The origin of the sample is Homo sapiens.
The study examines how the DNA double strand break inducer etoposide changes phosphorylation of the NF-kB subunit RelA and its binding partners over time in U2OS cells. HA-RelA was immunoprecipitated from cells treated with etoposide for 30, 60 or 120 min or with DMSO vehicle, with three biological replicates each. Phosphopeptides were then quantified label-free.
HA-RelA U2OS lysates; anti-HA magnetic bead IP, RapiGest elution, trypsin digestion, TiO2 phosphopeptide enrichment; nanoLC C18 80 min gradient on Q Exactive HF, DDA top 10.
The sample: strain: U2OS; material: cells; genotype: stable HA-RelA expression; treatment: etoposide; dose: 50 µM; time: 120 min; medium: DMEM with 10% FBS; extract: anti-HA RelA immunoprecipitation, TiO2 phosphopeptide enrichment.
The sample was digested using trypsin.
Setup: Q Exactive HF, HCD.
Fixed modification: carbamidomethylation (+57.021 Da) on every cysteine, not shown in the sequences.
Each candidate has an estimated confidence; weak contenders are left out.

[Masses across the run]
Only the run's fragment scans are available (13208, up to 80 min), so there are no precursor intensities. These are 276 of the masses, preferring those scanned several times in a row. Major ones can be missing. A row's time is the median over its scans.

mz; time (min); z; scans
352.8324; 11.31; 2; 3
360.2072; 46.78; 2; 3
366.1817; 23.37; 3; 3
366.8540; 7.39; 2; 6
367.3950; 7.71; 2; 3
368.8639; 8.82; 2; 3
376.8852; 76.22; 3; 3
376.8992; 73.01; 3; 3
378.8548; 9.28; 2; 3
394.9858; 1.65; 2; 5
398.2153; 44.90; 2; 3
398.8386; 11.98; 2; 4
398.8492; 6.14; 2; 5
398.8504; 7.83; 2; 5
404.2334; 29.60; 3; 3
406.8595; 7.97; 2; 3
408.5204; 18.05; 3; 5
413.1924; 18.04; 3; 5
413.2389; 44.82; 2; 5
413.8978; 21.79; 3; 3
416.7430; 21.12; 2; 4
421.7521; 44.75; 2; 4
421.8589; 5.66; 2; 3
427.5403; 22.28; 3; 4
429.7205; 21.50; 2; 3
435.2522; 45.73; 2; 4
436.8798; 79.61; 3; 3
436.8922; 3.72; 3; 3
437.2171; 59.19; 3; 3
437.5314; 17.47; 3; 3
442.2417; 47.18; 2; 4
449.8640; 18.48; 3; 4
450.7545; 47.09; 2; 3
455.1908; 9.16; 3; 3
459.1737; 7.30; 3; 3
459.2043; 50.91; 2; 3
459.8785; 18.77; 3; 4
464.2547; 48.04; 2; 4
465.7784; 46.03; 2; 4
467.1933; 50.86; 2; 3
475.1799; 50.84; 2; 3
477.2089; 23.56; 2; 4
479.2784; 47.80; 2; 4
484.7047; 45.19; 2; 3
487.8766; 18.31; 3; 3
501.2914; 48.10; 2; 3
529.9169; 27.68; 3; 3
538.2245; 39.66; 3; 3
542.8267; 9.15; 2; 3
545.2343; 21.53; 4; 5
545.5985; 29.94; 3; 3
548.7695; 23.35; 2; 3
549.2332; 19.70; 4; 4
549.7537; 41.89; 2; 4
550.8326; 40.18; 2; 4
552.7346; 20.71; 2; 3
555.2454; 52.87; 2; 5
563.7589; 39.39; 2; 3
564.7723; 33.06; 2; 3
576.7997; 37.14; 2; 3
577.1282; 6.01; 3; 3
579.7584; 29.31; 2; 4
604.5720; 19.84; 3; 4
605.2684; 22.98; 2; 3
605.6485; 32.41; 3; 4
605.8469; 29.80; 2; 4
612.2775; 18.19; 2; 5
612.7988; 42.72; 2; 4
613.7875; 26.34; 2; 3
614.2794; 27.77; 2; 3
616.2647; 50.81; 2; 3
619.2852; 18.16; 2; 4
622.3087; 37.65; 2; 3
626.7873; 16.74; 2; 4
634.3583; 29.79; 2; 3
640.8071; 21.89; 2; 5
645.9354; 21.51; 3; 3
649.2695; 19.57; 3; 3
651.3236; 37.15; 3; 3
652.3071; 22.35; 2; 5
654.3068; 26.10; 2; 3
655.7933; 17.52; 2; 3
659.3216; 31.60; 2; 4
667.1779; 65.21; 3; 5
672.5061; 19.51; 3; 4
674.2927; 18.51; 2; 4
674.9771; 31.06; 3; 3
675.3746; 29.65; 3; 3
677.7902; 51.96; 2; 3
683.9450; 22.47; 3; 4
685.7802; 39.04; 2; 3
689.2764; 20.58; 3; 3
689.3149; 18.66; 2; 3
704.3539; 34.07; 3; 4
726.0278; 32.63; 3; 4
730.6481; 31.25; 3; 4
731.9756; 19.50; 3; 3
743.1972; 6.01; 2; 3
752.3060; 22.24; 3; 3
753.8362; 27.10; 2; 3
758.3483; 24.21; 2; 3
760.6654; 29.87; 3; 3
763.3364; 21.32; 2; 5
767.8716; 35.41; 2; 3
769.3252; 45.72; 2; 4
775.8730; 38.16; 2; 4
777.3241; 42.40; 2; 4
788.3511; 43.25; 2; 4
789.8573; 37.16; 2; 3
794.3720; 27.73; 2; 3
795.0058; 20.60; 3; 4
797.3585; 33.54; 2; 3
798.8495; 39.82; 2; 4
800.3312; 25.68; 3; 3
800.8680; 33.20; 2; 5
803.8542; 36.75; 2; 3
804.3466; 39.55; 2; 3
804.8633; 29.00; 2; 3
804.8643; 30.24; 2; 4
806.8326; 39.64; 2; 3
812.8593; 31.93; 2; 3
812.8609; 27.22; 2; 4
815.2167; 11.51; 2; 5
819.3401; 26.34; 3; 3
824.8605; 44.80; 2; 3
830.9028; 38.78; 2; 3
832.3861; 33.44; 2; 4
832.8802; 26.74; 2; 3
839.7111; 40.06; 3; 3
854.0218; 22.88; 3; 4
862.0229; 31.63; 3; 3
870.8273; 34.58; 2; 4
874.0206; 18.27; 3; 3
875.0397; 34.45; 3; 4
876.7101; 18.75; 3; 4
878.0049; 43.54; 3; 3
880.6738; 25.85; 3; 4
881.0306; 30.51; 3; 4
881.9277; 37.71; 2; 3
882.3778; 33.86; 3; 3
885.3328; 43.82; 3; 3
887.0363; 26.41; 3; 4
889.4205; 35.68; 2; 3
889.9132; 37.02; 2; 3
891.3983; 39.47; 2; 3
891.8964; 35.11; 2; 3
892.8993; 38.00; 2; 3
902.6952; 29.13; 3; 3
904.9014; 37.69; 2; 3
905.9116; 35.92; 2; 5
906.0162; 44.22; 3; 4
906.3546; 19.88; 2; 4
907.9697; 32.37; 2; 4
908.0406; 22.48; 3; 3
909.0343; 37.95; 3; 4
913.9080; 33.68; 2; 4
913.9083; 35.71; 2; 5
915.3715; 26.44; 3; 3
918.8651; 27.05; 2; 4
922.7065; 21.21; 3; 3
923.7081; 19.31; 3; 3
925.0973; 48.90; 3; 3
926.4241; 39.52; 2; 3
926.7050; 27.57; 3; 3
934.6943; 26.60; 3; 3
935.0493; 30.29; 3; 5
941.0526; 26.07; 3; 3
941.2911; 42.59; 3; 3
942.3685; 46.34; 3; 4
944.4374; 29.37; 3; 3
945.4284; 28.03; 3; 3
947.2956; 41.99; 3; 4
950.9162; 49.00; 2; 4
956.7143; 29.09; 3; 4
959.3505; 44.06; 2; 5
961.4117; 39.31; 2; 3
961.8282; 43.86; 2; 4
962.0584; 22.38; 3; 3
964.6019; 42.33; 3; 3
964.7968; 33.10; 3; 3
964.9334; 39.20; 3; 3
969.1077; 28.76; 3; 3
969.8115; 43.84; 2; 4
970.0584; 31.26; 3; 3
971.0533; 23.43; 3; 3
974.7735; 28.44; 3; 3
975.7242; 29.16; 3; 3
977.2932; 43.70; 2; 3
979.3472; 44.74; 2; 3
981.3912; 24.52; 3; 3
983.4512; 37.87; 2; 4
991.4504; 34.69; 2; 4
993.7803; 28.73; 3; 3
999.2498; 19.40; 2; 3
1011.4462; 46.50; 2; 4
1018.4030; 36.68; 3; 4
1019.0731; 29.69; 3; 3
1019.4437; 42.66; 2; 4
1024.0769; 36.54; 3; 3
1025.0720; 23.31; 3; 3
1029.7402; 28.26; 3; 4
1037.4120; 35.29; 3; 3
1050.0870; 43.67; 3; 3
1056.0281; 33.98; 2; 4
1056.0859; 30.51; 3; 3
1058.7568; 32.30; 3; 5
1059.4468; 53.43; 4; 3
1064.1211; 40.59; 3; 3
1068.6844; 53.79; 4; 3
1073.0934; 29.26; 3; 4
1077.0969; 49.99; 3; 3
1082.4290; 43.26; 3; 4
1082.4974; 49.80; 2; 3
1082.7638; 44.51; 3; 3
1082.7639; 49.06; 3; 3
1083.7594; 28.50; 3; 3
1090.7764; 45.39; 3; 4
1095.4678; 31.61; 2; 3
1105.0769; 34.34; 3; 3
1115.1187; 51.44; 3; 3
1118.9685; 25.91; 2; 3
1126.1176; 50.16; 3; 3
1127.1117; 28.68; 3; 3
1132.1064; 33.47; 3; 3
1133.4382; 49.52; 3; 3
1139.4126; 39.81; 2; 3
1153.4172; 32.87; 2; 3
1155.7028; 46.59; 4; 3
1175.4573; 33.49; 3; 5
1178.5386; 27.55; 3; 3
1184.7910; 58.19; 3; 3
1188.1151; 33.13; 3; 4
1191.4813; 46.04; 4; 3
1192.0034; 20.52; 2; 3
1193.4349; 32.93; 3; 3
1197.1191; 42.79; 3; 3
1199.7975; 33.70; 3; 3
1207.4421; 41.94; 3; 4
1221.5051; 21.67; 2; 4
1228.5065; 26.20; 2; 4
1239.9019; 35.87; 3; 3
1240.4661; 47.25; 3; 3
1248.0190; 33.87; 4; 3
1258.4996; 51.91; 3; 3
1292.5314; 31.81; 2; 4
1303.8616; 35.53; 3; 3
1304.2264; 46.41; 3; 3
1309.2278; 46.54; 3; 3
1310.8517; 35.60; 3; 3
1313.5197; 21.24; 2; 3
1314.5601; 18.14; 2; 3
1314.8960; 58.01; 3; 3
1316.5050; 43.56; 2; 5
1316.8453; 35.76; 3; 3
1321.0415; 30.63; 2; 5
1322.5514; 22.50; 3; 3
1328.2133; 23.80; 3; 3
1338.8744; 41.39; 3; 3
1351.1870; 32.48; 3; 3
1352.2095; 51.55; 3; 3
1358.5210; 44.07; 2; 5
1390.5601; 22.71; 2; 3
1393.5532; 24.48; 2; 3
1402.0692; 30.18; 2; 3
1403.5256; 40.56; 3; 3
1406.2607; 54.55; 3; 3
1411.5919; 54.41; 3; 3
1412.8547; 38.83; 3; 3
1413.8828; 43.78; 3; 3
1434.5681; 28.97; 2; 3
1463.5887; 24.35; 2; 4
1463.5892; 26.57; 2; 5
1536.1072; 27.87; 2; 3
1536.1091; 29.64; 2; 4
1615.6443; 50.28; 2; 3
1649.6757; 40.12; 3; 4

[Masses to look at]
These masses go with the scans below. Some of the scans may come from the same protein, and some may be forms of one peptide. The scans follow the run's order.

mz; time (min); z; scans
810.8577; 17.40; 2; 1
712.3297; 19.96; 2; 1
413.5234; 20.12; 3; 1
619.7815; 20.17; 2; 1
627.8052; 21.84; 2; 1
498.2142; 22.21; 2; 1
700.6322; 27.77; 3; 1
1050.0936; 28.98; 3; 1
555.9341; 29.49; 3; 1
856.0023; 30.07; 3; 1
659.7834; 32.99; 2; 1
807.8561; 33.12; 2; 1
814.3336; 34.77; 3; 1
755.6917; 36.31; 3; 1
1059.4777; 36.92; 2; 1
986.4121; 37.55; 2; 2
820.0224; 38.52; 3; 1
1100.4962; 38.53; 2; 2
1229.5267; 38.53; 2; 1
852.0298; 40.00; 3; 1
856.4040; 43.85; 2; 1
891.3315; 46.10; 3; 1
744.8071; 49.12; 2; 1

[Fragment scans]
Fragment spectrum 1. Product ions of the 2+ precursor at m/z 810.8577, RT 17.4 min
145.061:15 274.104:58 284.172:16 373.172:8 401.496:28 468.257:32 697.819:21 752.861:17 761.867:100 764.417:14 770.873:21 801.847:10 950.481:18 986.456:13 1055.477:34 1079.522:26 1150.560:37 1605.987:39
Candidate: SGEVAEGEARS(+79.97)PSHK
Match confidence: fairly confident
Alternative assignments: SGEVAEGEARSPS(+79.97)HK (doubtful)
Positional isomers that this scan does not fully resolve.
Protein: E3 SUMO-protein ligase CBX4 (CBX4, O00257)
Fragment ions for the leading candidate:
- 145.061: b2
- 274.104: b3
- 284.172: y2
- 373.172: b4
- 468.257: y4
- 761.867: parent-H3PO4 2+
- 764.417: y7-H3PO4
- 801.847: parent-H2O 2+
- 950.481: y9-H3PO4
- 986.456: b10
- 1055.477: b11-H3PO4
- 1079.522: y10-H3PO4
- 1150.560: y11-H3PO4

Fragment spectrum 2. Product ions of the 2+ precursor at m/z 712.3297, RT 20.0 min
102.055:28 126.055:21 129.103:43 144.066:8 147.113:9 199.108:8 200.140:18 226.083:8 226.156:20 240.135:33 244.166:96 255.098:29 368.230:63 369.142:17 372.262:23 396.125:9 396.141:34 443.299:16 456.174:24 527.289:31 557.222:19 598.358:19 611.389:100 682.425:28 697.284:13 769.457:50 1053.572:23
Candidate: (+42.01)-TENS(+79.97)TSAPAAKPK
Match confidence: leaning
Alternative assignments: (+42.01)-TENST(+79.97)SAPAAKPK (doubtful); (+42.01)-T(+79.97)ENSTSAPAAKPK (doubtful)
Positional isomers that this scan does not fully resolve.
Protein: Histone H1.0 (H1-0, P07305)
Fragment ions for the leading candidate:
- 102.055: E immonium
- 129.103: y1-H2O
- 144.066: b1
- 147.113: y1
- 200.140: internal-AK
- 226.156: y2-H2O
- 240.135: internal-APA
- 244.166: y2
- 255.098: b2-H2O
- 368.230: internal-PAAK
- 369.142: b3-H2O
- 372.262: y3
- 443.299: y4
- 456.174: b4-H3PO4
- 527.289: y11-H3PO4 2+
- 557.222: b5-H3PO4
- 611.389: y6
- 682.425: y7
- 769.457: y8
- 1053.572: y11-H3PO4

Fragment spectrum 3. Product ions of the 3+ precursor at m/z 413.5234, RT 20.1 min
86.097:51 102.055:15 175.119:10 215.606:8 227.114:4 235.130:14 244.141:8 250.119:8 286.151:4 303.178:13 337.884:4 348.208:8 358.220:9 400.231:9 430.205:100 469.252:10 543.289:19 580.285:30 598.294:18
Candidate: SRADLES(+79.97)PQR
Match confidence: confident
Protein: Krueppel-like factor 13 (KLF13, Q9Y2Y9)
Fragment ions:
- 86.097: L/I immonium
- 102.055: E immonium
- 175.119: y1
- 215.606: b4 2+
- 227.114: b2-NH3
- 235.130: y4-H3PO4 2+
- 244.141: b2
- 286.151: y2-NH3
- 303.178: y2
- 400.231: y3
- 430.205: b4
- 469.252: y4-H3PO4
- 543.289: b5
- 598.294: y5-H3PO4

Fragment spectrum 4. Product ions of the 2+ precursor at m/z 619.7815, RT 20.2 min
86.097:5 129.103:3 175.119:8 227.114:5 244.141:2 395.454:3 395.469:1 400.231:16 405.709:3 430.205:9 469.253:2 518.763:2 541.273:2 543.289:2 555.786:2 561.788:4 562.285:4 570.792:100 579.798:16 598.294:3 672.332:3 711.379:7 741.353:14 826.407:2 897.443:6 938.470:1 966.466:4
The same neutral mass as scan 3, in a different charge state and at about the same time. Shared peaks include scan 3's b2, b4, b5, y1 and y3.
Candidate: SRADLES(+79.97)PQR
Match confidence: confident
Protein: Krueppel-like factor 13 (KLF13, Q9Y2Y9)
Fragment ions:
- 86.097: L/I immonium
- 175.119: y1
- 227.114: b2-NH3
- 244.141: b2
- 400.231: y3
- 430.205: b4
- 469.253: y4-H3PO4
- 543.289: b5
- 570.792: parent-H3PO4 2+
- 598.294: y5-H3PO4
- 672.332: b6
- 711.379: y6-H3PO4
- 741.353: b7-H3PO4
- 826.407: y7-H3PO4
- 897.443: y8-H3PO4
- 966.466: b9-H3PO4

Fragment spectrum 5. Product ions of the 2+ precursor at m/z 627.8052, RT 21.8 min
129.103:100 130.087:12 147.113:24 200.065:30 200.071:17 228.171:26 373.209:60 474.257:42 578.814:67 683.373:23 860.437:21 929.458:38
Candidate: KVS(+79.97)GTLDTPEK
Match confidence: fairly confident
Protein: MKI67 FHA domain-interacting nucleolar phosphoprotein (NIFK, Q9BYG3)
Fragment ions:
- 129.103: y1-H2O
- 130.087: y1-NH3
- 147.113: y1
- 228.171: b2
- 373.209: y3
- 474.257: y4
- 578.814: parent-H3PO4 2+
- 683.373: b7-H3PO4
- 860.437: y8
- 929.458: y9-H3PO4

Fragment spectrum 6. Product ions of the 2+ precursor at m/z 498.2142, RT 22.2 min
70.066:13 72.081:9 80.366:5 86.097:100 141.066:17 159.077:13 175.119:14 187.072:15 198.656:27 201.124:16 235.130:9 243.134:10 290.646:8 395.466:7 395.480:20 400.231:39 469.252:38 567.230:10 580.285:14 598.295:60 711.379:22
Against scan 3, this peptide measures about 243.13 Da lighter. Recurring here: that scan's y1 and y3. Shifted by that mass: that scan's b4 to 187.072 (b2 here).
Candidate: ADLES(+79.97)PQR
Match confidence: fairly confident
Protein: Krueppel-like factor 13 (KLF13, Q9Y2Y9)
Fragment ions:
- 70.066: P immonium
- 86.097: L/I immonium
- 159.077: a2
- 175.119: y1
- 187.072: b2
- 235.130: y4-H3PO4 2+
- 243.134: internal-LE
- 400.231: y3
- 469.252: y4-H3PO4
- 567.230: y4
- 598.295: y5-H3PO4
- 711.379: y6-H3PO4

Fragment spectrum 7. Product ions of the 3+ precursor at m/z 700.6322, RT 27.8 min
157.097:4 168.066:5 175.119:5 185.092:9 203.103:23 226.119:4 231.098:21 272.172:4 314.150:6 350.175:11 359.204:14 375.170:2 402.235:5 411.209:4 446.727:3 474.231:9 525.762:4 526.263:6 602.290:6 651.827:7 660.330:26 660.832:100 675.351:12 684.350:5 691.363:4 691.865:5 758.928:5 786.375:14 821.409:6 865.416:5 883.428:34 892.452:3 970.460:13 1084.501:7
Candidate: TEMDKS(+79.97)PFNSPSPQDSPR
Match confidence: confident
Protein: Nuclear factor 1 C-type (NFIC, P08651)
Fragment ions:
- 157.097: internal-SP-CO
- 175.119: y1
- 185.092: internal-SP
- 203.103: a2
- 226.119: internal-PQ
- 231.098: b2
- 272.172: y2
- 350.175: y6 2+
- 359.204: y3
- 375.170: internal-MDK
- 474.231: y4
- 602.290: y5
- 786.375: y7
- 865.416: y8-H2O
- 883.428: y8
- 970.460: y9
- 1084.501: y10

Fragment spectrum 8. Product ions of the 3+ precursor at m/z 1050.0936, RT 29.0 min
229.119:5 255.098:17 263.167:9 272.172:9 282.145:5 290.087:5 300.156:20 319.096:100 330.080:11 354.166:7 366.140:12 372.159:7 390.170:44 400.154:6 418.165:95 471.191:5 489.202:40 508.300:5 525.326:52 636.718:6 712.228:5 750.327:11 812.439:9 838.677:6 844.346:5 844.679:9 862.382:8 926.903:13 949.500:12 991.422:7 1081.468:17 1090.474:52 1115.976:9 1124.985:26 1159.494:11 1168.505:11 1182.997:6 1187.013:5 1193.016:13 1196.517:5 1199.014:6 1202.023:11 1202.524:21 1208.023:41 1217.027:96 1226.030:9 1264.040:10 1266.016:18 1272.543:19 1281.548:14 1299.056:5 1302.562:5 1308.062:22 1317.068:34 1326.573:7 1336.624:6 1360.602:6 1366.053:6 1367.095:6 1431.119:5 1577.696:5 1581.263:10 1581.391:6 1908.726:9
Candidate: (+42.01)-M(+15.99)EVAEPSS(+79.97)PTEEEEEEEEHSAEPRPR
Match confidence: fairly confident
Protein: BRISC and BRCA1-A complex member 1 (BABAM1, Q9NWV8)
Fragment ions:
- 229.119: internal-EV
- 255.098: b2-CH4SO
- 263.167: y4 2+
- 272.172: y2
- 282.145: internal-EVA-H2O
- 300.156: internal-EVA
- 319.096: b2
- 354.166: b3-CH4SO
- 390.170: a3
- 400.154: b3-H2O
- 418.165: b3
- 471.191: b4-H2O
- 489.202: b4
- 508.300: y4-NH3
- 525.326: y4
- 812.439: y7
- 862.382: y14 2+
- 926.903: y15 2+
- 949.500: y8
- 991.422: y16 2+
- 1081.468: y18-H2O 2+
- 1090.474: y18 2+
- 1124.985: y19-H3PO4 2+
- 1168.505: y20-H3PO4 2+
- 1217.027: y21-H3PO4 2+
- 1266.016: y21 2+
- 1281.548: y22-H3PO4 2+
- 1317.068: y23-H3PO4 2+
- 1336.624: y11
- 1366.053: y23 2+
- 1431.119: y25-H3PO4 2+
- 1577.696: y13-NH3

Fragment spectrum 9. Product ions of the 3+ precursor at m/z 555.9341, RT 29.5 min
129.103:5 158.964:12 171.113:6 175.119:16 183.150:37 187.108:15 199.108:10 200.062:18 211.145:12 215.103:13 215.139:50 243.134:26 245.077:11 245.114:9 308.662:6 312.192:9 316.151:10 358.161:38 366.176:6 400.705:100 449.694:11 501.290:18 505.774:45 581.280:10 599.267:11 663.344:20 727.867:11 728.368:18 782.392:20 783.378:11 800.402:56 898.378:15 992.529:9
Candidate: IEDVTPIPSDS(+79.97)TRR
Match confidence: leaning
Alternative assignments: IEDVTPIPSDST(+79.97)RR (doubtful)
Positional isomers that this scan does not fully resolve.
Protein: Small ribosomal subunit protein uS11 (RPS14, P62263)
Fragment ions for the leading candidate:
- 171.113: internal-TP-CO
- 175.119: y1
- 183.150: internal-PI-CO
- 187.108: internal-DV-CO
- 199.108: internal-TP
- 211.145: internal-PI
- 215.103: internal-DV
- 215.139: a2
- 243.134: b2
- 245.077: internal-ED
- 308.662: y5-H3PO4 2+
- 312.192: internal-TPI
- 316.151: internal-DVT
- 358.161: b3
- 400.705: y7-H3PO4 2+
- 449.694: y7 2+
- 501.290: y4-H3PO4
- 505.774: y9-H3PO4 2+
- 599.267: y4
- 663.344: y12-H3PO4 2+
- 727.867: y13-H3PO4 2+
- 728.368: y13-H3PO4 2+ iso1
- 800.402: y7-H3PO4
- 898.378: y7

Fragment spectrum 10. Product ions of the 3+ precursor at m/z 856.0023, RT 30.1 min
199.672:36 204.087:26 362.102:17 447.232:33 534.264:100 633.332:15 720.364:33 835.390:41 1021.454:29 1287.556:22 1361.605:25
Candidate: GTMDDISQEEGSS(+79.97)QGEDSVSGSQR
Match confidence: doubtful
Alternative assignments: GTMDDIS(+79.97)QEEGSSQGEDSVSGSQR (doubtful); GTMDDISQEEGS(+79.97)SQGEDSVSGSQR (doubtful); GT(+79.97)MDDISQEEGSSQGEDSVSGSQR (doubtful)
Positional isomers that this scan does not fully resolve.
Protein: Structural maintenance of chromosomes protein 1A (SMC1A, Q14683)
Fragment ions for the leading candidate:
- 362.102: internal-MDD
- 447.232: y4
- 534.264: y5
- 633.332: y6
- 720.364: y7
- 835.390: y8
- 1021.454: y10

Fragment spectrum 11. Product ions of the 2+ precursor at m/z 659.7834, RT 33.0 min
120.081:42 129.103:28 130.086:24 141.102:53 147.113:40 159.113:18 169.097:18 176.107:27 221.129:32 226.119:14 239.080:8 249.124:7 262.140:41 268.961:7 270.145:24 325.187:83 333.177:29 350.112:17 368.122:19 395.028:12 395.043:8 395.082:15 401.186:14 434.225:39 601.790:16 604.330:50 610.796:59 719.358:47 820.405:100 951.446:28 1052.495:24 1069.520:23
Candidate: S(+79.97)VTMTDGLTADK
Match confidence: confident
Protein: SH2 domain-containing protein 3C (SH2D3C, Q8N5H7)
Fragment ions:
- 129.103: y1-H2O
- 130.086: y1-NH3
- 147.113: y1
- 169.097: b2-H3PO4
- 239.080: a2
- 262.140: y2
- 270.145: b3-H3PO4
- 333.177: y3
- 350.112: b3-H2O
- 368.122: b3
- 401.186: b4-H3PO4
- 434.225: y4
- 604.330: y6
- 610.796: parent-H3PO4 2+
- 719.358: y7
- 820.405: y8
- 951.446: y9
- 1052.495: y10

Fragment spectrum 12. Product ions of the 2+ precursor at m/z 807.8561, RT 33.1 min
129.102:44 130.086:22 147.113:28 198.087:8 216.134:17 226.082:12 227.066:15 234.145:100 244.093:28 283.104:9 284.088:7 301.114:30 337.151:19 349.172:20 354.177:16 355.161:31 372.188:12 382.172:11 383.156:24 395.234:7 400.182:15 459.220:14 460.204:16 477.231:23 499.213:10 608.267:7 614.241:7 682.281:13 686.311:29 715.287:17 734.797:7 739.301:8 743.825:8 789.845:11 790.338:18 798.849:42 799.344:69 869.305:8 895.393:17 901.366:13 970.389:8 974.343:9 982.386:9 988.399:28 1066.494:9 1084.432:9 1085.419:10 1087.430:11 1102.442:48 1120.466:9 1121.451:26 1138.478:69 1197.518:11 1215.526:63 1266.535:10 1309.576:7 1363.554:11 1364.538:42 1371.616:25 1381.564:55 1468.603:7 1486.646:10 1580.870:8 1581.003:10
Candidate: RDGVLDS(+79.97)VTDQDSK
Match confidence: fairly confident
Alternative assignments: RDGVLDSVT(+79.97)DQDSK (doubtful)
Positional isomers that this scan does not fully resolve.
Fragment ions for the leading candidate:
- 129.102: y1-H2O
- 130.086: y1-NH3
- 147.113: y1
- 216.134: y2-H2O
- 234.145: y2
- 244.093: internal-DQ
- 349.172: y3
- 459.220: y4-H2O
- 460.204: y4-NH3
- 477.231: y4
- 682.281: b12-H2O 2+
- 734.797: b13 2+
- 798.849: parent-H2O 2+
- 799.344: parent-NH3 2+
- 1120.466: b10-H2O
- 1121.451: b10-NH3
- 1138.478: b10
- 1266.535: b11
- 1363.554: b12-H2O
- 1364.538: b12-NH3
- 1381.564: b12
- 1468.603: b13

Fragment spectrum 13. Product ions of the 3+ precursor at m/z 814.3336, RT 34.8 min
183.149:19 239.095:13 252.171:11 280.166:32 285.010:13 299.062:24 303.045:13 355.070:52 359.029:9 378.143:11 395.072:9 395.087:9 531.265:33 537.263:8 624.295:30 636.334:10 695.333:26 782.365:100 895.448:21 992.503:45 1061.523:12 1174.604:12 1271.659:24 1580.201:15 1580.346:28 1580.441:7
Candidate: CSDNSSYEEPLS(+79.97)PISASSSTSR
Match confidence: fairly confident
Protein: Polyhomeotic-like protein 2 (PHC2, Q8IXK0)
Fragment ions:
- 378.143: internal-PLS(+79.97)
- 531.265: y11-H3PO4 2+
- 537.263: y5
- 624.295: y6
- 636.334: y13-H3PO4 2+
- 695.333: y7
- 782.365: y8
- 895.448: y9
- 992.503: y10
- 1061.523: y11-H3PO4
- 1174.604: y12-H3PO4
- 1271.659: y13-H3PO4

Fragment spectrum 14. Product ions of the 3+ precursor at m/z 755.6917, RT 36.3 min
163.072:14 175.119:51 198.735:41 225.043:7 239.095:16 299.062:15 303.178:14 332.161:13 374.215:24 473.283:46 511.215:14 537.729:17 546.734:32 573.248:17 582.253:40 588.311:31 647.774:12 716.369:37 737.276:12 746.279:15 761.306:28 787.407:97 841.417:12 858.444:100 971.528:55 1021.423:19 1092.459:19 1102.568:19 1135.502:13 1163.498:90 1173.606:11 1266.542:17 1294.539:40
Candidate: ADRDESSPYAAMLAAQDVAQR
Match confidence: confident
Protein: Small ribosomal subunit protein uS11 (RPS14, P62263)
Fragment ions:
- 175.119: y1
- 303.178: y2
- 332.161: internal-PYA
- 374.215: y3
- 473.283: y4
- 511.215: b9 2+
- 537.729: b10-H2O 2+
- 546.734: b10 2+
- 573.248: b11-H2O 2+
- 582.253: b11 2+
- 588.311: y5
- 647.774: b12 2+
- 716.369: y6
- 761.306: b7
- 787.407: y7
- 841.417: y8-NH3
- 858.444: y8
- 971.528: y9
- 1021.423: b9
- 1092.459: b10
- 1102.568: y10
- 1135.502: a11
- 1163.498: b11
- 1173.606: y11
- 1266.542: a12
- 1294.539: b12

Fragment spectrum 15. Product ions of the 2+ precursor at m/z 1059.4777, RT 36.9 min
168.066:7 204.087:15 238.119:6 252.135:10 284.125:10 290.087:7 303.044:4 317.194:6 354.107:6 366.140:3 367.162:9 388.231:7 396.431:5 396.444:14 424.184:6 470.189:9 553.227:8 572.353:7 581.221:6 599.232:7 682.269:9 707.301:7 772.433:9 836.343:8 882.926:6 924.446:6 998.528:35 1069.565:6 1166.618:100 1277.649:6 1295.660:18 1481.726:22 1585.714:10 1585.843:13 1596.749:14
Candidate: ATT(+79.97)PADGEEPAPEAEALAAAR
Match confidence: fairly confident
Alternative assignments: AT(+79.97)TPADGEEPAPEAEALAAAR (doubtful)
Positional isomers that this scan does not fully resolve.
Protein: EKC/KEOPS complex subunit TP53RK (TP53RK, Q96S44)
Fragment ions for the leading candidate:
- 284.125: internal-PAD
- 317.194: y3
- 354.107: b3
- 388.231: y4
- 470.189: internal-PADGE
- 572.353: y6
- 599.232: internal-PADGEE
- 772.433: y8
- 882.926: y18 2+
- 924.446: y19-H3PO4 2+
- 998.528: y10
- 1069.565: y11
- 1166.618: y12
- 1277.649: y13-H2O
- 1295.660: y13
- 1481.726: y15
- 1596.749: y16

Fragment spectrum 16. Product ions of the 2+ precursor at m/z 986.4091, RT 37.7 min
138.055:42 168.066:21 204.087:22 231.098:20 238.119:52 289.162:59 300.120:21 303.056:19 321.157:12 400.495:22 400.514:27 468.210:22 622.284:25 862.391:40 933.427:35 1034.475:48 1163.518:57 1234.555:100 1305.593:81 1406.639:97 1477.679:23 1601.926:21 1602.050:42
Candidate: TES(+79.97)PATAAETASEELDNR
Match confidence: fairly confident
Protein: Structural maintenance of chromosomes protein 4 (SMC4, Q9NTJ3)
Fragment ions:
- 231.098: b2
- 289.162: y2
- 300.120: b3-H3PO4
- 468.210: b5-H3PO4
- 862.391: y7
- 933.427: y8
- 1034.475: y9
- 1163.518: y10
- 1234.555: y11
- 1305.593: y12
- 1406.639: y13
- 1477.679: y14

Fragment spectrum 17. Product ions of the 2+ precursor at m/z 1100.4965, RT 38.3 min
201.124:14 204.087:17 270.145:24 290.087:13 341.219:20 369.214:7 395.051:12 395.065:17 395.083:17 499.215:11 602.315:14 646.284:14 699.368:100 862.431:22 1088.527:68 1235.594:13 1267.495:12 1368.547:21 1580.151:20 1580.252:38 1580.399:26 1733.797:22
Candidate: TVS(+79.97)VPSEGQFPEYPPEGATK
Match confidence: fairly confident
Protein: Isoform 2 of Ras GTPase-activating protein nGAP (RASAL2, Q9UJF2-2)
Fragment ions:
- 201.124: b2
- 270.145: b3-H3PO4
- 369.214: b4-H3PO4
- 499.215: internal-PSEGQ
- 602.315: y6
- 646.284: internal-PSEGQF
- 699.368: y7
- 862.431: y8
- 1088.527: y10
- 1235.594: y11
- 1733.797: y16

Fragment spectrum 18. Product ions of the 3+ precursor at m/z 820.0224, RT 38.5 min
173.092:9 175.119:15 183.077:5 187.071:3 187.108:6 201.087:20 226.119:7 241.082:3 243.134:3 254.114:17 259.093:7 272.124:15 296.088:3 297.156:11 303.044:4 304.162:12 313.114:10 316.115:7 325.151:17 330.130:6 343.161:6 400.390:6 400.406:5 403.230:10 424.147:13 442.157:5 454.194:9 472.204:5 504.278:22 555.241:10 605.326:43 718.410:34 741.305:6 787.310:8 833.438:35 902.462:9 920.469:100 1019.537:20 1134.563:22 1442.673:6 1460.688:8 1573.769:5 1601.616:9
Candidate: EAAAEEGELES(+79.97)QDVSDLTTVER
Match confidence: confident
Protein: Transcription initiation factor TFIID subunit 11 (TAF11, Q15544)
Fragment ions:
- 173.092: a2
- 175.119: y1
- 183.077: b2-H2O
- 187.071: internal-EG
- 187.108: internal-VS
- 201.087: b2
- 241.082: internal-EE-H2O
- 243.134: internal-EL
- 254.114: b3-H2O
- 259.093: internal-EE
- 272.124: b3
- 304.162: y2
- 316.115: internal-EEG
- 325.151: b4-H2O
- 330.130: internal-AEE
- 343.161: b4
- 403.230: y3
- 454.194: b5-H2O
- 472.204: b5
- 504.278: y4
- 605.326: y5
- 718.410: y6
- 787.310: b8
- 833.438: y7
- 902.462: y8-H2O
- 920.469: y8
- 1019.537: y9
- 1134.563: y10
- 1460.688: y13-H3PO4
- 1573.769: y14-H3PO4

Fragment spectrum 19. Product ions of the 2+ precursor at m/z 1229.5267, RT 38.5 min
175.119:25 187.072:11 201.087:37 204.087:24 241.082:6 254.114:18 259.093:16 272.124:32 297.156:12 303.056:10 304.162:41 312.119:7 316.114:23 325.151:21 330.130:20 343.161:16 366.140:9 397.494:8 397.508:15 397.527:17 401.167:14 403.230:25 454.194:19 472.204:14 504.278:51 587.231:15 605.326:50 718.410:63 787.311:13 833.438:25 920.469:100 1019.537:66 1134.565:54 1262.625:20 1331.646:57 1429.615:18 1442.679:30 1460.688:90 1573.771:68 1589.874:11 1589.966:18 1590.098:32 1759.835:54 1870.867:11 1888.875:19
The same neutral mass as scan 18, in a different charge state and at about the same time. Shared peaks include that scan's y3, y4, y5, y6, y7, y8, y9 and y10.
Candidate: EAAAEEGELES(+79.97)QDVSDLTTVER
Match confidence: confident
Protein: Transcription initiation factor TFIID subunit 11 (TAF11, Q15544)
Fragment ions:
- 175.119: y1
- 187.072: internal-EG
- 201.087: b2
- 241.082: internal-EE-H2O
- 254.114: b3-H2O
- 259.093: internal-EE
- 272.124: b3
- 304.162: y2
- 312.119: internal-AEE-H2O
- 316.114: internal-EEG
- 325.151: b4-H2O
- 330.130: internal-AEE
- 343.161: b4
- 401.167: internal-AAEE
- 403.230: y3
- 454.194: b5-H2O
- 472.204: b5
- 504.278: y4
- 605.326: y5
- 718.410: y6
- 787.311: b8
- 833.438: y7
- 920.469: y8
- 1019.537: y9
- 1134.565: y10
- 1262.625: y11
- 1331.646: y12-H3PO4
- 1429.615: y12
- 1460.688: y13-H3PO4
- 1573.771: y14-H3PO4
- 1759.835: y16-H3PO4
- 1888.875: y17-H3PO4

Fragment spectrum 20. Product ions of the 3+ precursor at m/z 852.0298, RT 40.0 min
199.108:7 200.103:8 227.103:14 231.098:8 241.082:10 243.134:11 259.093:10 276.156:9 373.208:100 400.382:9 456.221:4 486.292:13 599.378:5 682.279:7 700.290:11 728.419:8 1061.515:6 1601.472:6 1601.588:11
Candidate: AQGQADESS(+79.97)ENEEEEIELIPEK
Match confidence: tentative
Alternative assignments: AQGQADES(+79.97)SENEEEEIELIPEK (doubtful)
Positional isomers that this scan does not fully resolve.
Protein: Jerky protein homolog-like (JRKL, Q9Y4A0)
Fragment ions for the leading candidate:
- 199.108: internal-PE-CO
- 200.103: b2
- 227.103: internal-PE
- 231.098: internal-EE-CO
- 241.082: internal-EE-H2O
- 243.134: internal-EI
- 259.093: internal-EE
- 276.156: y2
- 373.208: y3
- 456.221: b5
- 486.292: y4
- 599.378: y5
- 682.279: b7-H2O
- 700.290: b7
- 728.419: y6

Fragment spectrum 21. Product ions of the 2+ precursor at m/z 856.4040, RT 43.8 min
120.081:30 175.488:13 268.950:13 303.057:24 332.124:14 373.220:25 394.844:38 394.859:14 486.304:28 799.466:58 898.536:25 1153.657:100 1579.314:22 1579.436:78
Candidate: FDS(+79.97)EPSAVALELPTR
Match confidence: fairly confident
Protein: Protein SON (SON, P18583)
Fragment ions:
- 120.081: F immonium
- 332.124: b3-H3PO4
- 373.220: y3
- 486.304: y4
- 799.466: y7
- 898.536: y8
- 1153.657: y11

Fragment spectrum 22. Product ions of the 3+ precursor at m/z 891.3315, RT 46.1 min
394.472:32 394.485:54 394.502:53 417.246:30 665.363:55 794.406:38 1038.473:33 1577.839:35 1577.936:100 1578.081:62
Candidate: DYGDGELS(+79.97)GDGDEDEDEETFELR
Match confidence: doubtful
Alternative assignments: DY(+79.97)GDGELSGDGDEDEDEETFELR (doubtful)
Positional isomers that this scan does not fully resolve.
Protein: Pleckstrin homology domain-containing family H member 3 (PLEKHH3, Q7Z736), if the peptide is right
Fragment ions for the leading candidate:
- 417.246: y3
- 665.363: y5
- 794.406: y6
- 1038.473: y8

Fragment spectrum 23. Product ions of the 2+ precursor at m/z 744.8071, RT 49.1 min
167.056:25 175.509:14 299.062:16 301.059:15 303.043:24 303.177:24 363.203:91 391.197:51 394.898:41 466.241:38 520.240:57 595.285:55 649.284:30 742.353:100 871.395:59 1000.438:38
Candidate: (-17.03)-QIS(+79.97)PEEFEYQR
Match confidence: confident
Protein: DEP domain-containing protein 1B (DEPDC1B, Q8WUY9)
Fragment ions:
- 303.177: y2
- 391.197: b4-H3PO4
- 466.241: y3
- 520.240: b5-H3PO4
- 595.285: y4
- 649.284: b6-H3PO4
- 742.353: y5
- 871.395: y6
- 1000.438: y7

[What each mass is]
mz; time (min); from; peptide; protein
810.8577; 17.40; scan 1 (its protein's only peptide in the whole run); SGEVAEGEARS(+79.97)PSHK (site uncertain); CBX4 (rests on one peptide)
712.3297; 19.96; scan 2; (+42.01)-TENS(+79.97)TSAPAAKPK (site uncertain); H1-0
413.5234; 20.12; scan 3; SRADLES(+79.97)PQR; KLF13
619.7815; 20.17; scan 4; SRADLES(+79.97)PQR; KLF13
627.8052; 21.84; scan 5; KVS(+79.97)GTLDTPEK; NIFK
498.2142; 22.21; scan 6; ADLES(+79.97)PQR; KLF13
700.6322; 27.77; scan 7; TEMDKS(+79.97)PFNSPSPQDSPR; NFIC
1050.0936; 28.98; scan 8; (+42.01)-M(+15.99)EVAEPSS(+79.97)PTEEEEEEEEHSAEPRPR; BABAM1
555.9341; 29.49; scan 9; IEDVTPIPSDS(+79.97)TRR (site uncertain); RPS14
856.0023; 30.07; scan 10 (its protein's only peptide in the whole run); GTMDDISQEEGSS(+79.97)QGEDSVSGSQR (site uncertain); SMC1A (rests on one peptide)
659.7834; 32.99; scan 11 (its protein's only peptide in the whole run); S(+79.97)VTMTDGLTADK; SH2D3C (rests on one peptide)
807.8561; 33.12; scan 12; RDGVLDS(+79.97)VTDQDSK (site uncertain); -
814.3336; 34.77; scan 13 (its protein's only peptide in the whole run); CSDNSSYEEPLS(+79.97)PISASSSTSR; PHC2 (rests on one peptide)
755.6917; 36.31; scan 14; ADRDESSPYAAMLAAQDVAQR; RPS14
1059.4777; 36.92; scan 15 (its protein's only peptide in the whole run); ATT(+79.97)PADGEEPAPEAEALAAAR (site uncertain); TP53RK (rests on one peptide)
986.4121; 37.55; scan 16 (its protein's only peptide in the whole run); TES(+79.97)PATAAETASEELDNR; SMC4 (rests on one peptide)
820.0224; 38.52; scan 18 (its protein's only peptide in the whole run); EAAAEEGELES(+79.97)QDVSDLTTVER; TAF11 (rests on one peptide)
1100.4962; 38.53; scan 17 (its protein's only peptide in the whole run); TVS(+79.97)VPSEGQFPEYPPEGATK; RASAL2 (rests on one peptide)
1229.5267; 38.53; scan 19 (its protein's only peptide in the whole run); EAAAEEGELES(+79.97)QDVSDLTTVER; TAF11 (rests on one peptide)
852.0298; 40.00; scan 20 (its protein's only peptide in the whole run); AQGQADESS(+79.97)ENEEEEIELIPEK (site uncertain); JRKL (rests on one peptide)
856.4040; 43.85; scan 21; FDS(+79.97)EPSAVALELPTR; SON
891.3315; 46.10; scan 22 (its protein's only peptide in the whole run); DYGDGELS(+79.97)GDGDEDEDEETFELR (only a guess); PLEKHH3, if the peptide is right (rests on one peptide)
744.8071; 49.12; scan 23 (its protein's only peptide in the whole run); (-17.03)-QIS(+79.97)PEEFEYQR; DEPDC1B (rests on one peptide)

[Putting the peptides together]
- Scans 3, 4 and 6: 2 peptides of Krueppel-like factor 13 (KLF13, Q9Y2Y9). These scans cover residues 156-165 of its 288 residues.
- Scans 9 and 14: 2 peptides of Small ribosomal subunit protein uS11 (RPS14, P62263). These scans cover residues 64-84 and 129-142 of its 151 residues.